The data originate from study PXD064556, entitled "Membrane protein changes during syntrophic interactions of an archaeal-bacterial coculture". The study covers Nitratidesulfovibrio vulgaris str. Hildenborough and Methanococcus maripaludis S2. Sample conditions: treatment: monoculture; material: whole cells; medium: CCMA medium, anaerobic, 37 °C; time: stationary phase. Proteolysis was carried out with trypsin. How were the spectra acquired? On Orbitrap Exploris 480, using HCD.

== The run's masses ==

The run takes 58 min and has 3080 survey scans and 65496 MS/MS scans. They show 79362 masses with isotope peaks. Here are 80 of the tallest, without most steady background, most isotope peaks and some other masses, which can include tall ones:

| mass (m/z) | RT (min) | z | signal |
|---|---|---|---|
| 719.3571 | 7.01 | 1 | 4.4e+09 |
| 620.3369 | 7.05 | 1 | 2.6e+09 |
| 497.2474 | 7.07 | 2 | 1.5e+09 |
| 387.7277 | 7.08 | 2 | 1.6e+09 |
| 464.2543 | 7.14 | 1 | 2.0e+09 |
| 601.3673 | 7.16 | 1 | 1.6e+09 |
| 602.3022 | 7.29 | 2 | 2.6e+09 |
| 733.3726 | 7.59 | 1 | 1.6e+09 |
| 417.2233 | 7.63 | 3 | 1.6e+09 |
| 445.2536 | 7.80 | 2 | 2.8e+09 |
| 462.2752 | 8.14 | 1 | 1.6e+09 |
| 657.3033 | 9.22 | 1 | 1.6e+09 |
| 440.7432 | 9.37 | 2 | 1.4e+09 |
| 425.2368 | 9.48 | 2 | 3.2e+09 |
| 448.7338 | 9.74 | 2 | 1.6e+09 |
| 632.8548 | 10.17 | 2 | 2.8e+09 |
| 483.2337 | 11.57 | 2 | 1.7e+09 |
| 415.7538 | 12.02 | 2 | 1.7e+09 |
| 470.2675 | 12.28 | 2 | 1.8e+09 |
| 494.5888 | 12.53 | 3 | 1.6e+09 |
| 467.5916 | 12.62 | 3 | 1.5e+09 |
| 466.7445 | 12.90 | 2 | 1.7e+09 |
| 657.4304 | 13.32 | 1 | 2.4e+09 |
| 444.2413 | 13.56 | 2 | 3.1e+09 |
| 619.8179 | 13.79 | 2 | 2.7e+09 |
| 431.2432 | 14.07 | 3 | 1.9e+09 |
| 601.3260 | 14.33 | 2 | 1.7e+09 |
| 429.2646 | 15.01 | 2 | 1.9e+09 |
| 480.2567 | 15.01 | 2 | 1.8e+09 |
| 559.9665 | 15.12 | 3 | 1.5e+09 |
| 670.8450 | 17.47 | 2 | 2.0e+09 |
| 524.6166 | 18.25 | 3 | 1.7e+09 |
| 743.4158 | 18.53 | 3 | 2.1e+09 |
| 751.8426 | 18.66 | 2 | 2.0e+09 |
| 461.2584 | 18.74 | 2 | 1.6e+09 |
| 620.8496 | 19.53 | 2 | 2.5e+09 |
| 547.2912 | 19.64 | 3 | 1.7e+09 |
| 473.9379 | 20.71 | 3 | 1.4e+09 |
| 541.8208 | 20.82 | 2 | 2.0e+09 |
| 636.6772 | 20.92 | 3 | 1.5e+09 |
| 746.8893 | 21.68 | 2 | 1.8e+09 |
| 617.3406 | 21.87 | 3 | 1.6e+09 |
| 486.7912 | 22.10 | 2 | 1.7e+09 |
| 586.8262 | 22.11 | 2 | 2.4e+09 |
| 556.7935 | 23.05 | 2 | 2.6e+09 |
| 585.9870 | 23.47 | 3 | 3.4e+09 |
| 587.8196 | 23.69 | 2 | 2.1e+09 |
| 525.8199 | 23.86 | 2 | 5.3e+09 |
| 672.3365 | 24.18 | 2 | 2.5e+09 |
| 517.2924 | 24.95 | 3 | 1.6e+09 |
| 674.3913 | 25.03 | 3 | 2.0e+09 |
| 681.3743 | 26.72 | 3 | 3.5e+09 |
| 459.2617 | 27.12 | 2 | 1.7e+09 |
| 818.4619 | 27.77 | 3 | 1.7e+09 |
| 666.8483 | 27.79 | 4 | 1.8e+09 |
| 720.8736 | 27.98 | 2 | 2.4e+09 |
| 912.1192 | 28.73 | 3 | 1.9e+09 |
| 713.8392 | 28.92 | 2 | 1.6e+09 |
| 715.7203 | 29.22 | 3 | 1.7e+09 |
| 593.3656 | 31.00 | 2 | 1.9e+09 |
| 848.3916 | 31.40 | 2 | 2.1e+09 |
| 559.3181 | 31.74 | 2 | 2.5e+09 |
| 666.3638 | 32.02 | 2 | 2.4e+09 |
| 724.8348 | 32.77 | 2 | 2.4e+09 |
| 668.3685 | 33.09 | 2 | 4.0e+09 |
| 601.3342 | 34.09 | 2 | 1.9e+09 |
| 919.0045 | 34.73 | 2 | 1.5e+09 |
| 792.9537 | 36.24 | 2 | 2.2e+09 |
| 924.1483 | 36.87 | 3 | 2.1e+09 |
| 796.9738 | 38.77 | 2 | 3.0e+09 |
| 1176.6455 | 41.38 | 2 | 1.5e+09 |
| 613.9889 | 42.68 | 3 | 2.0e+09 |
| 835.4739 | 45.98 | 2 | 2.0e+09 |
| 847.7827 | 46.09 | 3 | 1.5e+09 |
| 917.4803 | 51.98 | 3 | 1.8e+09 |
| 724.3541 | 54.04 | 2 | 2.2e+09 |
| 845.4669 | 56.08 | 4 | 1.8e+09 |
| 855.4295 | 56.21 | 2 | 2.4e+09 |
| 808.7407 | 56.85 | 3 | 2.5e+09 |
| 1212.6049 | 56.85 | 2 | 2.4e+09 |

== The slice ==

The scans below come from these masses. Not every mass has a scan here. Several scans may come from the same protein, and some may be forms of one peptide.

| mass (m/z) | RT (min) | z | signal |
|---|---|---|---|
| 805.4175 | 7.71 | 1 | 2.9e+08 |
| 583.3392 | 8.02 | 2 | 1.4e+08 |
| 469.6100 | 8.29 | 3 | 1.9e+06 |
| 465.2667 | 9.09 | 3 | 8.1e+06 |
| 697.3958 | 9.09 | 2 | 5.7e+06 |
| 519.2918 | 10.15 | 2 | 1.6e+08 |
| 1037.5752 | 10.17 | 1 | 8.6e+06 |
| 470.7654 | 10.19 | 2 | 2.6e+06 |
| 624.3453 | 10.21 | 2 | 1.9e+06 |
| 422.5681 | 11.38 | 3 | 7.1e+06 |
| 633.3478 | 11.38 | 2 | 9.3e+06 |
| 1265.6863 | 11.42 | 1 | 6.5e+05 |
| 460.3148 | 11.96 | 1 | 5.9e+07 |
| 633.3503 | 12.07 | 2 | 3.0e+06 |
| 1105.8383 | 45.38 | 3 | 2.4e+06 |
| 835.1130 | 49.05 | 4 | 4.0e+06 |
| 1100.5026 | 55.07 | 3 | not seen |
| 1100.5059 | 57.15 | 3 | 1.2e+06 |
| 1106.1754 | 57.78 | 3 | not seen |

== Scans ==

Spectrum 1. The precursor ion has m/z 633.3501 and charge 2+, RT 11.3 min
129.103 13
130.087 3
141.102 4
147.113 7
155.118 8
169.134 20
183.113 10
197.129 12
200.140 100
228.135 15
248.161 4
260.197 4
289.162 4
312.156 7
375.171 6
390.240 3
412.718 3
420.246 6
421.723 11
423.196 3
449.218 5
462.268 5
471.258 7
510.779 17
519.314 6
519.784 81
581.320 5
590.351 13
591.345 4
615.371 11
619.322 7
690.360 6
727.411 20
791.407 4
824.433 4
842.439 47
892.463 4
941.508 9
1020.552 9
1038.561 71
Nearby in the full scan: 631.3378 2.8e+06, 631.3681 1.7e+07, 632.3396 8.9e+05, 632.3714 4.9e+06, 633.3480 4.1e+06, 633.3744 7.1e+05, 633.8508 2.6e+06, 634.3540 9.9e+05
Rank 1: NIPVN(deam)HAVATTK - very strong, 99%
Protein: Methyl-coenzyme M reductase subunit beta (mcrB, Q6LWZ9)
Explained peaks:
129.103 y1-H2O
130.087 y1-NH3
147.113 y1
169.134 int PV-CO
197.129 int PV
200.140 a2
228.135 b2
248.161 y2
312.156 int PVN(deam)
412.718 y8-H2O²⁺
420.246 y4
421.723 y8²⁺
449.218 int PVN(deam)H
471.258 y9²⁺
510.779 y10-H2O²⁺
519.314 y5
519.784 y10²⁺
590.351 y6
619.322 int PVN(deam)HAV
727.411 y7
824.433 y8-H2O
842.439 y8
941.508 y9
1020.552 y10-H2O
1038.561 y10

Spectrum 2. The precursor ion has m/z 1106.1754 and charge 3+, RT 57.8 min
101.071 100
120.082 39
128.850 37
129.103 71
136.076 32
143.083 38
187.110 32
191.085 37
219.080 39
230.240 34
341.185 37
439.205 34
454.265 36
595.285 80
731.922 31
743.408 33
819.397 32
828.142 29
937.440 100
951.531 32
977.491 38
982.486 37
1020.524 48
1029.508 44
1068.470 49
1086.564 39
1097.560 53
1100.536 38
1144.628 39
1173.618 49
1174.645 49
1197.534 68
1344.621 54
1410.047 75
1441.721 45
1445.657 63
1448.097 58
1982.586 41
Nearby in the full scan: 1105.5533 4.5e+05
Rank 1: KNMM(ox)NAIAFSSVMEQTATFEMGDAVGSFER via the M+1 peak - very weak, 30%; KNM(ox)MNAIAFSSVMEQTATFEMGDAVGSFER via the M+1 peak - very weak, 25%; anything else - weak, 45%
Protein: Methyl-coenzyme M reductase subunit beta (mcrB, Q6LWZ9), if the peptide is right
Explained peaks for the first candidate:
101.071 Imm-Q
120.082 Imm-F
595.285 y5
819.397 b7
937.440 y9
1068.470 y10
1197.534 y11
1344.621 y12
1445.657 y13

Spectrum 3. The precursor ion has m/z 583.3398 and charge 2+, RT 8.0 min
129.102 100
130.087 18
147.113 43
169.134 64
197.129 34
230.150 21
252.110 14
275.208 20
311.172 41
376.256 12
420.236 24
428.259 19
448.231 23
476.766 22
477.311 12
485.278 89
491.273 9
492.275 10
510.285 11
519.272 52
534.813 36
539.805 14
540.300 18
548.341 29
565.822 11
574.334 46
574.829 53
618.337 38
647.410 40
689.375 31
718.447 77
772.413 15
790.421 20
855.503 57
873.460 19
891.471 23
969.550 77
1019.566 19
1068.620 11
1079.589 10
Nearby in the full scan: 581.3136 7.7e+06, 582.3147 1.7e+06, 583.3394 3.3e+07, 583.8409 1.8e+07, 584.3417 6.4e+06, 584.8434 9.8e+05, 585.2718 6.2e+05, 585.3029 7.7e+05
Rank 1: PVNHAVATTKK - very strong, 99%
Protein: Methyl-coenzyme M reductase subunit beta (mcrB, Q6LWZ9)
Explained peaks:
129.102 y1-H2O
130.087 y1-NH3
147.113 y1
169.134 a2
197.129 b2
230.150 int TK
252.110 int NH
275.208 y2
311.172 b3
376.256 y3
420.236 a4
428.259 y8²⁺
448.231 b4
476.766 y9-NH3²⁺
485.278 y9²⁺
491.273 a5
510.285 b10²⁺
519.272 b5
534.813 y10²⁺
548.341 y5
574.334 p-H2O²⁺
574.829 p-NH3²⁺
618.337 b6
647.410 y6
689.375 b7
718.447 y7
772.413 b8-H2O
790.421 b8
855.503 y8
873.460 b9-H2O
891.471 b9
969.550 y9
1019.566 b10
1068.620 y10

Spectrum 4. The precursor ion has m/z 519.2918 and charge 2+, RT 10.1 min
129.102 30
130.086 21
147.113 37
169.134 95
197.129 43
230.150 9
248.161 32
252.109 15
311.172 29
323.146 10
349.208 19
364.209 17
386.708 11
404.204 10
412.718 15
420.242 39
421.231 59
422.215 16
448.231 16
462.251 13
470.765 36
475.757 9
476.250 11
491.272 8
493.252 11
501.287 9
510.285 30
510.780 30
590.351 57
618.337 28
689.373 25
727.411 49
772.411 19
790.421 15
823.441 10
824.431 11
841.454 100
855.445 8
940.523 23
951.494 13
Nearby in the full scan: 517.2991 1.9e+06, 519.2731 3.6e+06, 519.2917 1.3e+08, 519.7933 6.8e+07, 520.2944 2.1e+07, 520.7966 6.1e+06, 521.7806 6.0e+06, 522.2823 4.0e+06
Relative to scan 3, the neutral mass is about 128.10 Da lighter. Recurring here: scan 3's b2, b3, b4, b6, b7, b8 and y1. Shifted by that mass, divided by the ion's charge: that scan's y3 to 248.161 (y2 here), y5 to 420.242 (y4 here), y7 to 590.351 (y6 here), y8 to 727.411 (y7 here), y8²⁺ to 364.209 (y7²⁺ here).
Rank 1: PVNHAVATTK - very strong, 99%
Protein: Methyl-coenzyme M reductase subunit beta (mcrB, Q6LWZ9)
Explained peaks:
129.102 y1-H2O
130.086 y1-NH3
147.113 y1
169.134 a2
197.129 b2
230.150 y2-H2O
248.161 y2
252.109 int NH
311.172 b3
323.146 int NHA
349.208 y3
364.209 y7²⁺
386.708 b8-H2O²⁺
412.718 y8-NH3²⁺
420.242 y4
421.231 y8²⁺
422.215 int VNHA
448.231 b4
462.251 y9-NH3²⁺
470.765 y9²⁺
510.285 p-H2O²⁺
510.780 p-NH3²⁺
590.351 y6
618.337 b6
689.373 b7
727.411 y7
772.411 b8-H2O
790.421 b8
823.441 y8-H2O
824.431 y8-NH3
841.454 y8
940.523 y9

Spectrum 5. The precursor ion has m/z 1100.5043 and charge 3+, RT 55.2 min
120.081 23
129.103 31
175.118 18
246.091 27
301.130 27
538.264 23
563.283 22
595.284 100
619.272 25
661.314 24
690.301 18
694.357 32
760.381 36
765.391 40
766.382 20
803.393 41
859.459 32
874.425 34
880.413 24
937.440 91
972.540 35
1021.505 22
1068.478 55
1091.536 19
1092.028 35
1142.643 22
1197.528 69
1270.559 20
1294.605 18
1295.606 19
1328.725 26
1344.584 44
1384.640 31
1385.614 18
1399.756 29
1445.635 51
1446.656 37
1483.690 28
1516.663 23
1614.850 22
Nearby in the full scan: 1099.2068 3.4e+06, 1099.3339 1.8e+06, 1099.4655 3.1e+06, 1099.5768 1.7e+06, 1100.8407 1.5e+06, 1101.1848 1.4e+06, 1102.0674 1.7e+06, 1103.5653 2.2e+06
Rank 1: KNMMNAIAFSSVMEQTATFEMGDAVGSFER - very strong, 99%
Protein: Methyl-coenzyme M reductase subunit beta (mcrB, Q6LWZ9)
Explained peaks:
120.081 Imm-F
175.118 y1
246.091 int NM
301.130 b5-H2O²⁺
538.264 y4
595.284 y5
619.272 b5
690.301 b6
694.357 y6
765.391 y7
803.393 b7
874.425 b8
880.413 y8
937.440 y9
1021.505 b9
1068.478 y10
1197.528 y11
1294.605 b12
1295.606 b12+i
1344.584 y12
1445.635 y13
1516.663 y14

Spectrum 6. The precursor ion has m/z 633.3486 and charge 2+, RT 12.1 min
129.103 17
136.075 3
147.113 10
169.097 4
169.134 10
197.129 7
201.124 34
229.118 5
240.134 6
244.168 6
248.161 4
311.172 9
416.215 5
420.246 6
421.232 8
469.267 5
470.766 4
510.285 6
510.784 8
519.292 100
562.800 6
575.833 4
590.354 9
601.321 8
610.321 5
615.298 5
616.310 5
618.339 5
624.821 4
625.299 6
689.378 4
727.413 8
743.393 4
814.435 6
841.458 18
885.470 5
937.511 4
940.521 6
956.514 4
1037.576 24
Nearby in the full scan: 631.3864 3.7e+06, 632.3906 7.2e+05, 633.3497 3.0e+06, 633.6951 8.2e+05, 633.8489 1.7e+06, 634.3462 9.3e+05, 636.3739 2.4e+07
The same precursor as scan 1. A modification may sit on another residue here, which would move the fragments between the two sites. The peaks in common include that scan's y1, y2, y4, y6 and y7.
Rank 1: N(deam)IPVNHAVATTK - very strong, 99%
Protein: Methyl-coenzyme M reductase subunit beta (mcrB, Q6LWZ9)
Explained peaks:
129.103 y1-H2O
147.113 y1
169.134 int PV-CO
197.129 int PV
201.124 a2
229.118 b2
248.161 y2
311.172 int PVN
420.246 y4
421.232 y8²⁺
470.766 y9²⁺
510.285 y10-H2O²⁺
510.784 y10-NH3²⁺
519.292 y10²⁺
575.833 y11²⁺
590.354 y6
618.339 int PVNHAV
727.413 y7
841.458 y8
940.521 y9
1037.576 y10

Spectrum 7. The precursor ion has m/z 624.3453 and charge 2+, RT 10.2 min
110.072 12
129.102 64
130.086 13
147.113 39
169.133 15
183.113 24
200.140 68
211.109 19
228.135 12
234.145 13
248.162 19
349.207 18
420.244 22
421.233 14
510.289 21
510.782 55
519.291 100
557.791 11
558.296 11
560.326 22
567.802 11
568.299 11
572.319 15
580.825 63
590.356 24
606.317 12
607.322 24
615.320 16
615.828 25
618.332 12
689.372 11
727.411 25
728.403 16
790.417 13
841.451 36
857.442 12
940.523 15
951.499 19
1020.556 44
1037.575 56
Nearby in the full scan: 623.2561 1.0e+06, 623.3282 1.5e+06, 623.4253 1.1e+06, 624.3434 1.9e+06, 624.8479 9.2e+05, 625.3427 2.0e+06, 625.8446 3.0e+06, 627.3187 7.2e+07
Against scan 6, this peptide measures about 18.01 Da lighter. Recurring here: scan 6's y4, y6, y7, y8, y8²⁺, y9, y10 and y10²⁺. Moved by the same mass: that scan's b2 to 211.109.
Rank 1: N(-nh3)IPVNHAVATTK - moderate, 75%; anything else - very weak, 25%
Protein: Methyl-coenzyme M reductase subunit beta (mcrB, Q6LWZ9), if the peptide is right
Explained peaks:
110.072 Imm-H
129.102 y1-H2O
130.086 y1-NH3
147.113 y1
183.113 a2
211.109 b2
248.162 y2
349.207 y3
420.244 y4
421.233 y8²⁺
510.289 y10-H2O²⁺
510.782 y10-NH3²⁺
519.291 y10²⁺
590.356 y6
615.828 p-NH3²⁺
618.332 int PVNHAV
727.411 y7
841.451 y8
940.523 y9
1020.556 y10-NH3
1037.575 y10

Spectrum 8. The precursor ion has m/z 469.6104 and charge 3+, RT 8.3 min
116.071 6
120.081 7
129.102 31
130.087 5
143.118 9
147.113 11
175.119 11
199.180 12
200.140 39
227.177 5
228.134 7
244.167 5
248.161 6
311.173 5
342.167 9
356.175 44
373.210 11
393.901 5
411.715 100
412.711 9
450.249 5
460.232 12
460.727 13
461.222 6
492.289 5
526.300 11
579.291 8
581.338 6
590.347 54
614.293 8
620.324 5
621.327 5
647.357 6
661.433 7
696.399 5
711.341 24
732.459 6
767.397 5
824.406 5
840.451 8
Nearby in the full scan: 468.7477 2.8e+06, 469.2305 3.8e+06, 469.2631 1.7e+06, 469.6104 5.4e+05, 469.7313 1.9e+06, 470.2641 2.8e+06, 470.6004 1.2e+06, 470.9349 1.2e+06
Rank 1: NIPVNHAVATTK(me)K - very weak, 35%; anything else - moderate, 65%
Protein: Methyl-coenzyme M reductase subunit beta (mcrB, Q6LWZ9), if the peptide is right
Explained peaks:
129.102 y1-H2O
130.087 y1-NH3
147.113 y1
200.140 a2
228.134 b2
311.173 int PVN
373.210 int VATT
393.901 y11³⁺
450.249 b9-NH3²⁺
492.289 y9²⁺
581.338 y11-H2O²⁺
590.347 y11²⁺
661.433 y6
732.459 y7

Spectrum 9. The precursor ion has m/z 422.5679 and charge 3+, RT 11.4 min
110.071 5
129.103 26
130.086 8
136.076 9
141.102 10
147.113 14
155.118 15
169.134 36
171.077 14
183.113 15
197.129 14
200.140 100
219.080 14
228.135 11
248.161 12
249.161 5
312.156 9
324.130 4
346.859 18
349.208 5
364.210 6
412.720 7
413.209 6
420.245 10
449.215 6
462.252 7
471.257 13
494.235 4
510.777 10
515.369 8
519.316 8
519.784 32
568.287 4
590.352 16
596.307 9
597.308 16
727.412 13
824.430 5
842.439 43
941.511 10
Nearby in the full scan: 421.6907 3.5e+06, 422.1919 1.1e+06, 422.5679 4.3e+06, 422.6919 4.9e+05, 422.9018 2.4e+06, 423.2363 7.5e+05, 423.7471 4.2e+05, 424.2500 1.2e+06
The same neutral mass as scan 6, in a different charge state. A modification may sit on another residue here, which would move the fragments between the two sites. The peaks in common include scan 6's y1, y2, y4, y6 and y7.
Rank 1: NIPVN(deam)HAVATTK - very strong, 99%
Protein: Methyl-coenzyme M reductase subunit beta (mcrB, Q6LWZ9)
Explained peaks:
110.071 Imm-H
129.103 y1-H2O
130.086 y1-NH3
147.113 y1
169.134 int PV-CO
197.129 int PV
200.140 a2
228.135 b2
248.161 y2
312.156 int PVN(deam)
324.130 int N(deam)HA
346.859 y10³⁺
349.208 y3
364.210 y7²⁺
412.720 y8-H2O²⁺
413.209 y8-NH3²⁺
420.245 y4
449.215 int PVN(deam)H
462.252 y9-H2O²⁺
471.257 y9²⁺
510.777 y10-H2O²⁺
519.316 y5
519.784 y10²⁺
590.352 y6
727.412 y7
824.430 y8-H2O
842.439 y8
941.511 y9

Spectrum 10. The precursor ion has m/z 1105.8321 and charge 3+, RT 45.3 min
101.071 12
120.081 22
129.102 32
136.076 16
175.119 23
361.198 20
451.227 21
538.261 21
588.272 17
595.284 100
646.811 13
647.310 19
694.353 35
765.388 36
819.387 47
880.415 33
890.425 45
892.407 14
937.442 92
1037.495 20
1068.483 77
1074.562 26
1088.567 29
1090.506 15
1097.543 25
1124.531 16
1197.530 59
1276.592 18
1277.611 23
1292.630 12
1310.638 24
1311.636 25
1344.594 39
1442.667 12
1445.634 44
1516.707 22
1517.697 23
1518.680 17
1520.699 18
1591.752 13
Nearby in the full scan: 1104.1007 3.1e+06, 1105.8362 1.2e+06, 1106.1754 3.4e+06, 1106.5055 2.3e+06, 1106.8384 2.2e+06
Against scan 5, the neutral mass is about 15.98 Da heavier. Shared peaks include that scan's y6, y7, y8, y9, y10, y11, y12 and y13. Shifted by that mass: scan 5's b7 to 819.387, b8 to 890.425, b9 to 1037.495.
Rank 1: KNMM(ox)NAIAFSSVMEQTATFEMGDAVGSFER - weak, 50%; KNM(ox)MNAIAFSSVMEQTATFEMGDAVGSFER - weak, 50%
Protein: Methyl-coenzyme M reductase subunit beta (mcrB, Q6LWZ9)
Explained peaks for the first candidate:
101.071 Imm-Q
120.081 Imm-F
175.119 y1
451.227 y3
538.261 y4
595.284 y5
646.811 b12-H2O²⁺
647.310 b12-NH3²⁺
694.353 y6
765.388 y7
819.387 b7
880.415 y8
890.425 b8
937.442 y9
1037.495 b9
1068.483 y10
1124.531 b10
1197.530 y11
1292.630 b12-H2O
1310.638 b12
1311.636 b12+i
1344.594 y12
1445.634 y13

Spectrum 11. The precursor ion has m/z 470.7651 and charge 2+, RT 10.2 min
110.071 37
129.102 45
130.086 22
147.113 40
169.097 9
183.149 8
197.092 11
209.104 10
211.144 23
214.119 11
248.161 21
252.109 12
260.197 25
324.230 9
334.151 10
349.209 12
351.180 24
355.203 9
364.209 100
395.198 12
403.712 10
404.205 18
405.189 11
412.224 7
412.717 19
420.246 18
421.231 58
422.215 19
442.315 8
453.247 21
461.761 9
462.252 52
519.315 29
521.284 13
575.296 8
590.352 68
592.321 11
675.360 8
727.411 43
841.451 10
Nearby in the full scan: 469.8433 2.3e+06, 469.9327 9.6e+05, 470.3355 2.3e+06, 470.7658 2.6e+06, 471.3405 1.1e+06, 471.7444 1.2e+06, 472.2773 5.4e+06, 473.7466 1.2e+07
Relative to scan 4, the neutral mass is about 97.05 Da lighter. Recurring here: that scan's y2, y3, y4, y6, y7, y7²⁺, y8 and y8²⁺. Moved by the same mass: that scan's b3 to 214.119 (b2 here), b4 to 351.180 (b3 here), b6 to 521.284 (b5 here), b7 to 592.321 (b6 here).
Rank 1: VNHAVATTK - very strong, 99%
Protein: Methyl-coenzyme M reductase subunit beta (mcrB, Q6LWZ9)
Explained peaks:
110.071 Imm-H
129.102 y1-H2O
130.086 y1-NH3
147.113 y1
197.092 b2-NH3
209.104 int HA
214.119 b2
248.161 y2
252.109 int NH
334.151 b3-NH3
349.209 y3
351.180 b3
355.203 y7-H2O²⁺
364.209 y7²⁺
404.205 b4-H2O
405.189 b4-NH3
412.224 y8-H2O²⁺
412.717 y8-NH3²⁺
420.246 y4
421.231 y8²⁺
422.215 b4
461.761 p-H2O²⁺
462.252 p-NH3²⁺
519.315 y5
521.284 b5
575.296 b6-NH3
590.352 y6
592.321 b6
675.360 b7-H2O
727.411 y7
841.451 y8

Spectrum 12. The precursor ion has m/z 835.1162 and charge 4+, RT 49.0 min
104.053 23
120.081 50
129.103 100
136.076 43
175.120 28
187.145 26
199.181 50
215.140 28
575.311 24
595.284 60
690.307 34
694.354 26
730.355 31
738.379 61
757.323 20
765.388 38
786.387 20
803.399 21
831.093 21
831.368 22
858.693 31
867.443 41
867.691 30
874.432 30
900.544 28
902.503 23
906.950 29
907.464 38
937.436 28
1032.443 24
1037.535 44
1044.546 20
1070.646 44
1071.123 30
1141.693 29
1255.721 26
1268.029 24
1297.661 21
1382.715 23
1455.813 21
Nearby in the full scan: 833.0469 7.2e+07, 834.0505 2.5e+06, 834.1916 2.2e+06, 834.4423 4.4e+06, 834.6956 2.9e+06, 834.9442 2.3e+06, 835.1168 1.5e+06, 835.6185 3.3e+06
Rank 1: KNMMNAIAFSSVMEQTATFEMGDAVGSFER + a calcium ion in place of two protons (+37.947 Da) (site open) - weak, 40%; anything else - weak, 60%
Protein: Methyl-coenzyme M reductase subunit beta (mcrB, Q6LWZ9), if the peptide is right
Explained peaks:
104.053 Imm-M
120.081 Imm-F
175.120 y1
595.284 y5
690.307 b6
694.354 y6
765.388 y7
803.399 b7
874.432 b8
937.436 y9
1268.029 y23²⁺

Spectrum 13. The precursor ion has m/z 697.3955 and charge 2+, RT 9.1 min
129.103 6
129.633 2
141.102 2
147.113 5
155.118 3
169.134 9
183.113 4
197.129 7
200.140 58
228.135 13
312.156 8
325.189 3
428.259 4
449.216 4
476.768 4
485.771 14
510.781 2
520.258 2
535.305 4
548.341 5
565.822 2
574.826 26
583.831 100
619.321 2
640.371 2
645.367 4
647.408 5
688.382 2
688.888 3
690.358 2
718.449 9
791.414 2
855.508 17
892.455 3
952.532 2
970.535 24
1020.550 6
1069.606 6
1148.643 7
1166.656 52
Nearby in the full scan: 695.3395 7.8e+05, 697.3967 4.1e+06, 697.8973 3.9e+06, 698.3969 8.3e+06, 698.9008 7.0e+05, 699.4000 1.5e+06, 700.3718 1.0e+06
Compared with scan 1, the neutral mass is about 128.09 Da heavier. Recurring here: that scan's b2 and y1. Shifted by that mass: that scan's y4 to 548.341 (y5 here), y5 to 647.408 (y6 here), y6 to 718.449 (y7 here), y7 to 855.508 (y8 here), y8 to 970.535 (y9 here).
Rank 1: NIPVN(deam)HAVATTKK - very strong, 99%
Protein: Methyl-coenzyme M reductase subunit beta (mcrB, Q6LWZ9)
Explained peaks:
129.103 y1-H2O
147.113 y1
169.134 int PV-CO
197.129 int PV
200.140 a2
228.135 b2
312.156 int PVN(deam)
325.189 b3
428.259 y8²⁺
449.216 int PVN(deam)H
476.768 y9-H2O²⁺
485.771 y9²⁺
535.305 y10²⁺
548.341 y5
574.826 y11-H2O²⁺
583.831 y11²⁺
619.321 int PVN(deam)HAV
640.371 y12²⁺
647.408 y6
688.888 p-NH3²⁺
718.449 y7
855.508 y8
952.532 y9-H2O
970.535 y9
1069.606 y10
1148.643 y11-H2O
1166.656 y11

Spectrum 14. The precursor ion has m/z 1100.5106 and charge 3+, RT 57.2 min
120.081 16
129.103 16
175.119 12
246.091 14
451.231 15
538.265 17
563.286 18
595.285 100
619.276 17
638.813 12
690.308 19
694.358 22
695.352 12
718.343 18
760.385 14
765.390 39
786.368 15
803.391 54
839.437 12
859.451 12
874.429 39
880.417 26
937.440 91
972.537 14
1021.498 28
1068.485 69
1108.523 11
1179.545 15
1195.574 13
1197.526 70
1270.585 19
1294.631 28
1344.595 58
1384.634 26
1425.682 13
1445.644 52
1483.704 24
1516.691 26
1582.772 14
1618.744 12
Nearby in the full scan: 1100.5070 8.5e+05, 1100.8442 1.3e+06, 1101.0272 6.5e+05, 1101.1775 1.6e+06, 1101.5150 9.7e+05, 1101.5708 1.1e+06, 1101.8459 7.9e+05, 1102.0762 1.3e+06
Same precursor as scan 5, but 2 min later. The peaks in common include that scan's y7, y8, y9, y10, y11, y12, y13 and y14.
Rank 1: KNMMNAIAFSSVMEQTATFEMGDAVGSFER - very strong, 99%
Protein: Methyl-coenzyme M reductase subunit beta (mcrB, Q6LWZ9)
Explained peaks:
120.081 Imm-F
175.119 y1
246.091 int NM
451.231 y3
538.265 y4
595.285 y5
619.276 b5
638.813 b12-H2O²⁺
690.308 b6
694.358 y6
765.390 y7
786.368 b7-NH3
803.391 b7
874.429 b8
880.417 y8
937.440 y9
1021.498 b9
1068.485 y10
1108.523 b10
1195.574 b11
1197.526 y11
1294.631 b12
1344.595 y12
1425.682 b13
1445.644 y13
1516.691 y14
Apparently also in the isolation window: MTSGEIVVNGDAGMYIGVEMK [z=2] - y5 563.286, b7 718.343, y7 839.437, y12 1270.585, y13 1384.634, y14 1483.704, y15 1582.772

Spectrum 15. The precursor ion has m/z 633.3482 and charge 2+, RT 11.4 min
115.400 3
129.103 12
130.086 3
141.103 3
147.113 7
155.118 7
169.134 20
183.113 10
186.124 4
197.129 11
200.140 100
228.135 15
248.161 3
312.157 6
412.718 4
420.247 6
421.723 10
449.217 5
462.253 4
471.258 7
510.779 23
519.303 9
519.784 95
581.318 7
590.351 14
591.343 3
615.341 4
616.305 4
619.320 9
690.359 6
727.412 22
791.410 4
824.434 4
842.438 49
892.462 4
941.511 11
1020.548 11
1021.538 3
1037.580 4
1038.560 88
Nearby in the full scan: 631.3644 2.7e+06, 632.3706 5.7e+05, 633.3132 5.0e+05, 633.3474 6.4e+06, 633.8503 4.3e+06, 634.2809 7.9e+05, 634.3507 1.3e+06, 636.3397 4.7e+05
Same neutral mass as scan 9, at another charge and at about the same time. The peaks in common include that scan's y2, y4, y6, y7, y8, y9, y9²⁺ and y10²⁺.
Rank 1: NIPVN(deam)HAVATTK - very strong, 99%
Protein: Methyl-coenzyme M reductase subunit beta (mcrB, Q6LWZ9)
Explained peaks:
129.103 y1-H2O
130.086 y1-NH3
147.113 y1
169.134 int PV-CO
197.129 int PV
200.140 a2
228.135 b2
248.161 y2
312.157 int PVN(deam)
412.718 y8-H2O²⁺
420.247 y4
421.723 y8²⁺
449.217 int PVN(deam)H
462.253 y9-H2O²⁺
471.258 y9²⁺
510.779 y10-H2O²⁺
519.784 y10²⁺
590.351 y6
619.320 int PVN(deam)HAV
727.412 y7
824.434 y8-H2O
842.438 y8
941.511 y9
1020.548 y10-H2O
1021.538 y10-NH3
1038.560 y10

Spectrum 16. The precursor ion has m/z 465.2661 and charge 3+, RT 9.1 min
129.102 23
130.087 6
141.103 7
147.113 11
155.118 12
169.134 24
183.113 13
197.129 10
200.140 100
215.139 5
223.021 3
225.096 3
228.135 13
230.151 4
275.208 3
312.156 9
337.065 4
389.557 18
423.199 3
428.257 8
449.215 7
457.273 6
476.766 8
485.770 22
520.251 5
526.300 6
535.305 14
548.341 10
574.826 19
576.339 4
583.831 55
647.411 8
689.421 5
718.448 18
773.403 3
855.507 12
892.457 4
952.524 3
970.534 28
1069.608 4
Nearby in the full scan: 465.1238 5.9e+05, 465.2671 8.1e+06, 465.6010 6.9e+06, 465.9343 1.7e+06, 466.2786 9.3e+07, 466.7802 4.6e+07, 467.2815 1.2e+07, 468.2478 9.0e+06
The same neutral mass as scan 13, at another charge and at about the same time. The peaks in common include that scan's y7, y8, y8²⁺, y9, y9²⁺, y10, y10²⁺ and y11²⁺.
Rank 1: NIPVN(deam)HAVATTKK - very strong, 99%
Protein: Methyl-coenzyme M reductase subunit beta (mcrB, Q6LWZ9)
Explained peaks:
129.102 y1-H2O
130.087 y1-NH3
147.113 y1
169.134 int PV-CO
197.129 int PV
200.140 a2
228.135 b2
230.151 y4-H2O²⁺
275.208 y2
312.156 int PVN(deam)
389.557 y11³⁺
423.199 int VN(deam)HA
428.257 y8²⁺
449.215 int PVN(deam)H
476.766 y9-H2O²⁺
485.770 y9²⁺
520.251 int PVN(deam)HA
526.300 y10-H2O²⁺
535.305 y10²⁺
548.341 y5
574.826 y11-H2O²⁺
583.831 y11²⁺
647.411 y6
718.448 y7
855.507 y8
952.524 y9-H2O
970.534 y9
1069.608 y10

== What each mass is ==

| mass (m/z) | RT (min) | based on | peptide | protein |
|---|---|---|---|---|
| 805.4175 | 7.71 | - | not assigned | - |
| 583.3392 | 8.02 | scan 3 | PVNHAVATTKK | mcrB |
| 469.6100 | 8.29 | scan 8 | NIPVNHAVATTK(me)K (only a guess) | mcrB, if the peptide is right |
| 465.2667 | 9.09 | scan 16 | NIPVN(deam)HAVATTKK | mcrB |
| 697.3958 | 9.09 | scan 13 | NIPVN(deam)HAVATTKK | mcrB |
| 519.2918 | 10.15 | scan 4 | PVNHAVATTK | mcrB |
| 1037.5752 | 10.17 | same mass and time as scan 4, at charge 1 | PVNHAVATTK | mcrB |
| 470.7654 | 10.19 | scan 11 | VNHAVATTK | mcrB |
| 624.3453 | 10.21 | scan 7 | N(-nh3)IPVNHAVATTK (uncertain) | mcrB, if the peptide is right |
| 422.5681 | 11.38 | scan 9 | NIPVN(deam)HAVATTK | mcrB |
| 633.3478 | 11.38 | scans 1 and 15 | NIPVN(deam)HAVATTK | mcrB |
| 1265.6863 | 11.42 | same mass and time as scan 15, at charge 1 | NIPVN(deam)HAVATTK | mcrB |
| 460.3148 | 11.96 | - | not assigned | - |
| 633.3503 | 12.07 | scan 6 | N(deam)IPVNHAVATTK | mcrB |
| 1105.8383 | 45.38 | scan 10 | KNMM(ox)NAIAFSSVMEQTATFEMGDAVGSFER (site uncertain) | mcrB |
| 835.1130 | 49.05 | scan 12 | KNMMNAIAFSSVMEQTATFEMGDAVGSFER with a calcium ion in place of two protons (+37.947 Da) (unlocalised) (only a guess) | mcrB, if the peptide is right |
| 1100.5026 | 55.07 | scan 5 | KNMMNAIAFSSVMEQTATFEMGDAVGSFER | mcrB |
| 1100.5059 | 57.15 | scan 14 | KNMMNAIAFSSVMEQTATFEMGDAVGSFER | mcrB |
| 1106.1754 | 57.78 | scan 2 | KNMM(ox)NAIAFSSVMEQTATFEMGDAVGSFER via the M+1 peak (only a guess) | mcrB, if the peptide is right |

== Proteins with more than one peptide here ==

- Scans 1, 3, 4, 5, 6, 9, 10, 11, 13, 14, 15 and 16: 6 peptides of Methyl-coenzyme M reductase subunit beta (mcrB, Q6LWZ9). These scans cover residues 194-235 of its 443 residues. Scans 2, 7, 8 and 12 may belong here too.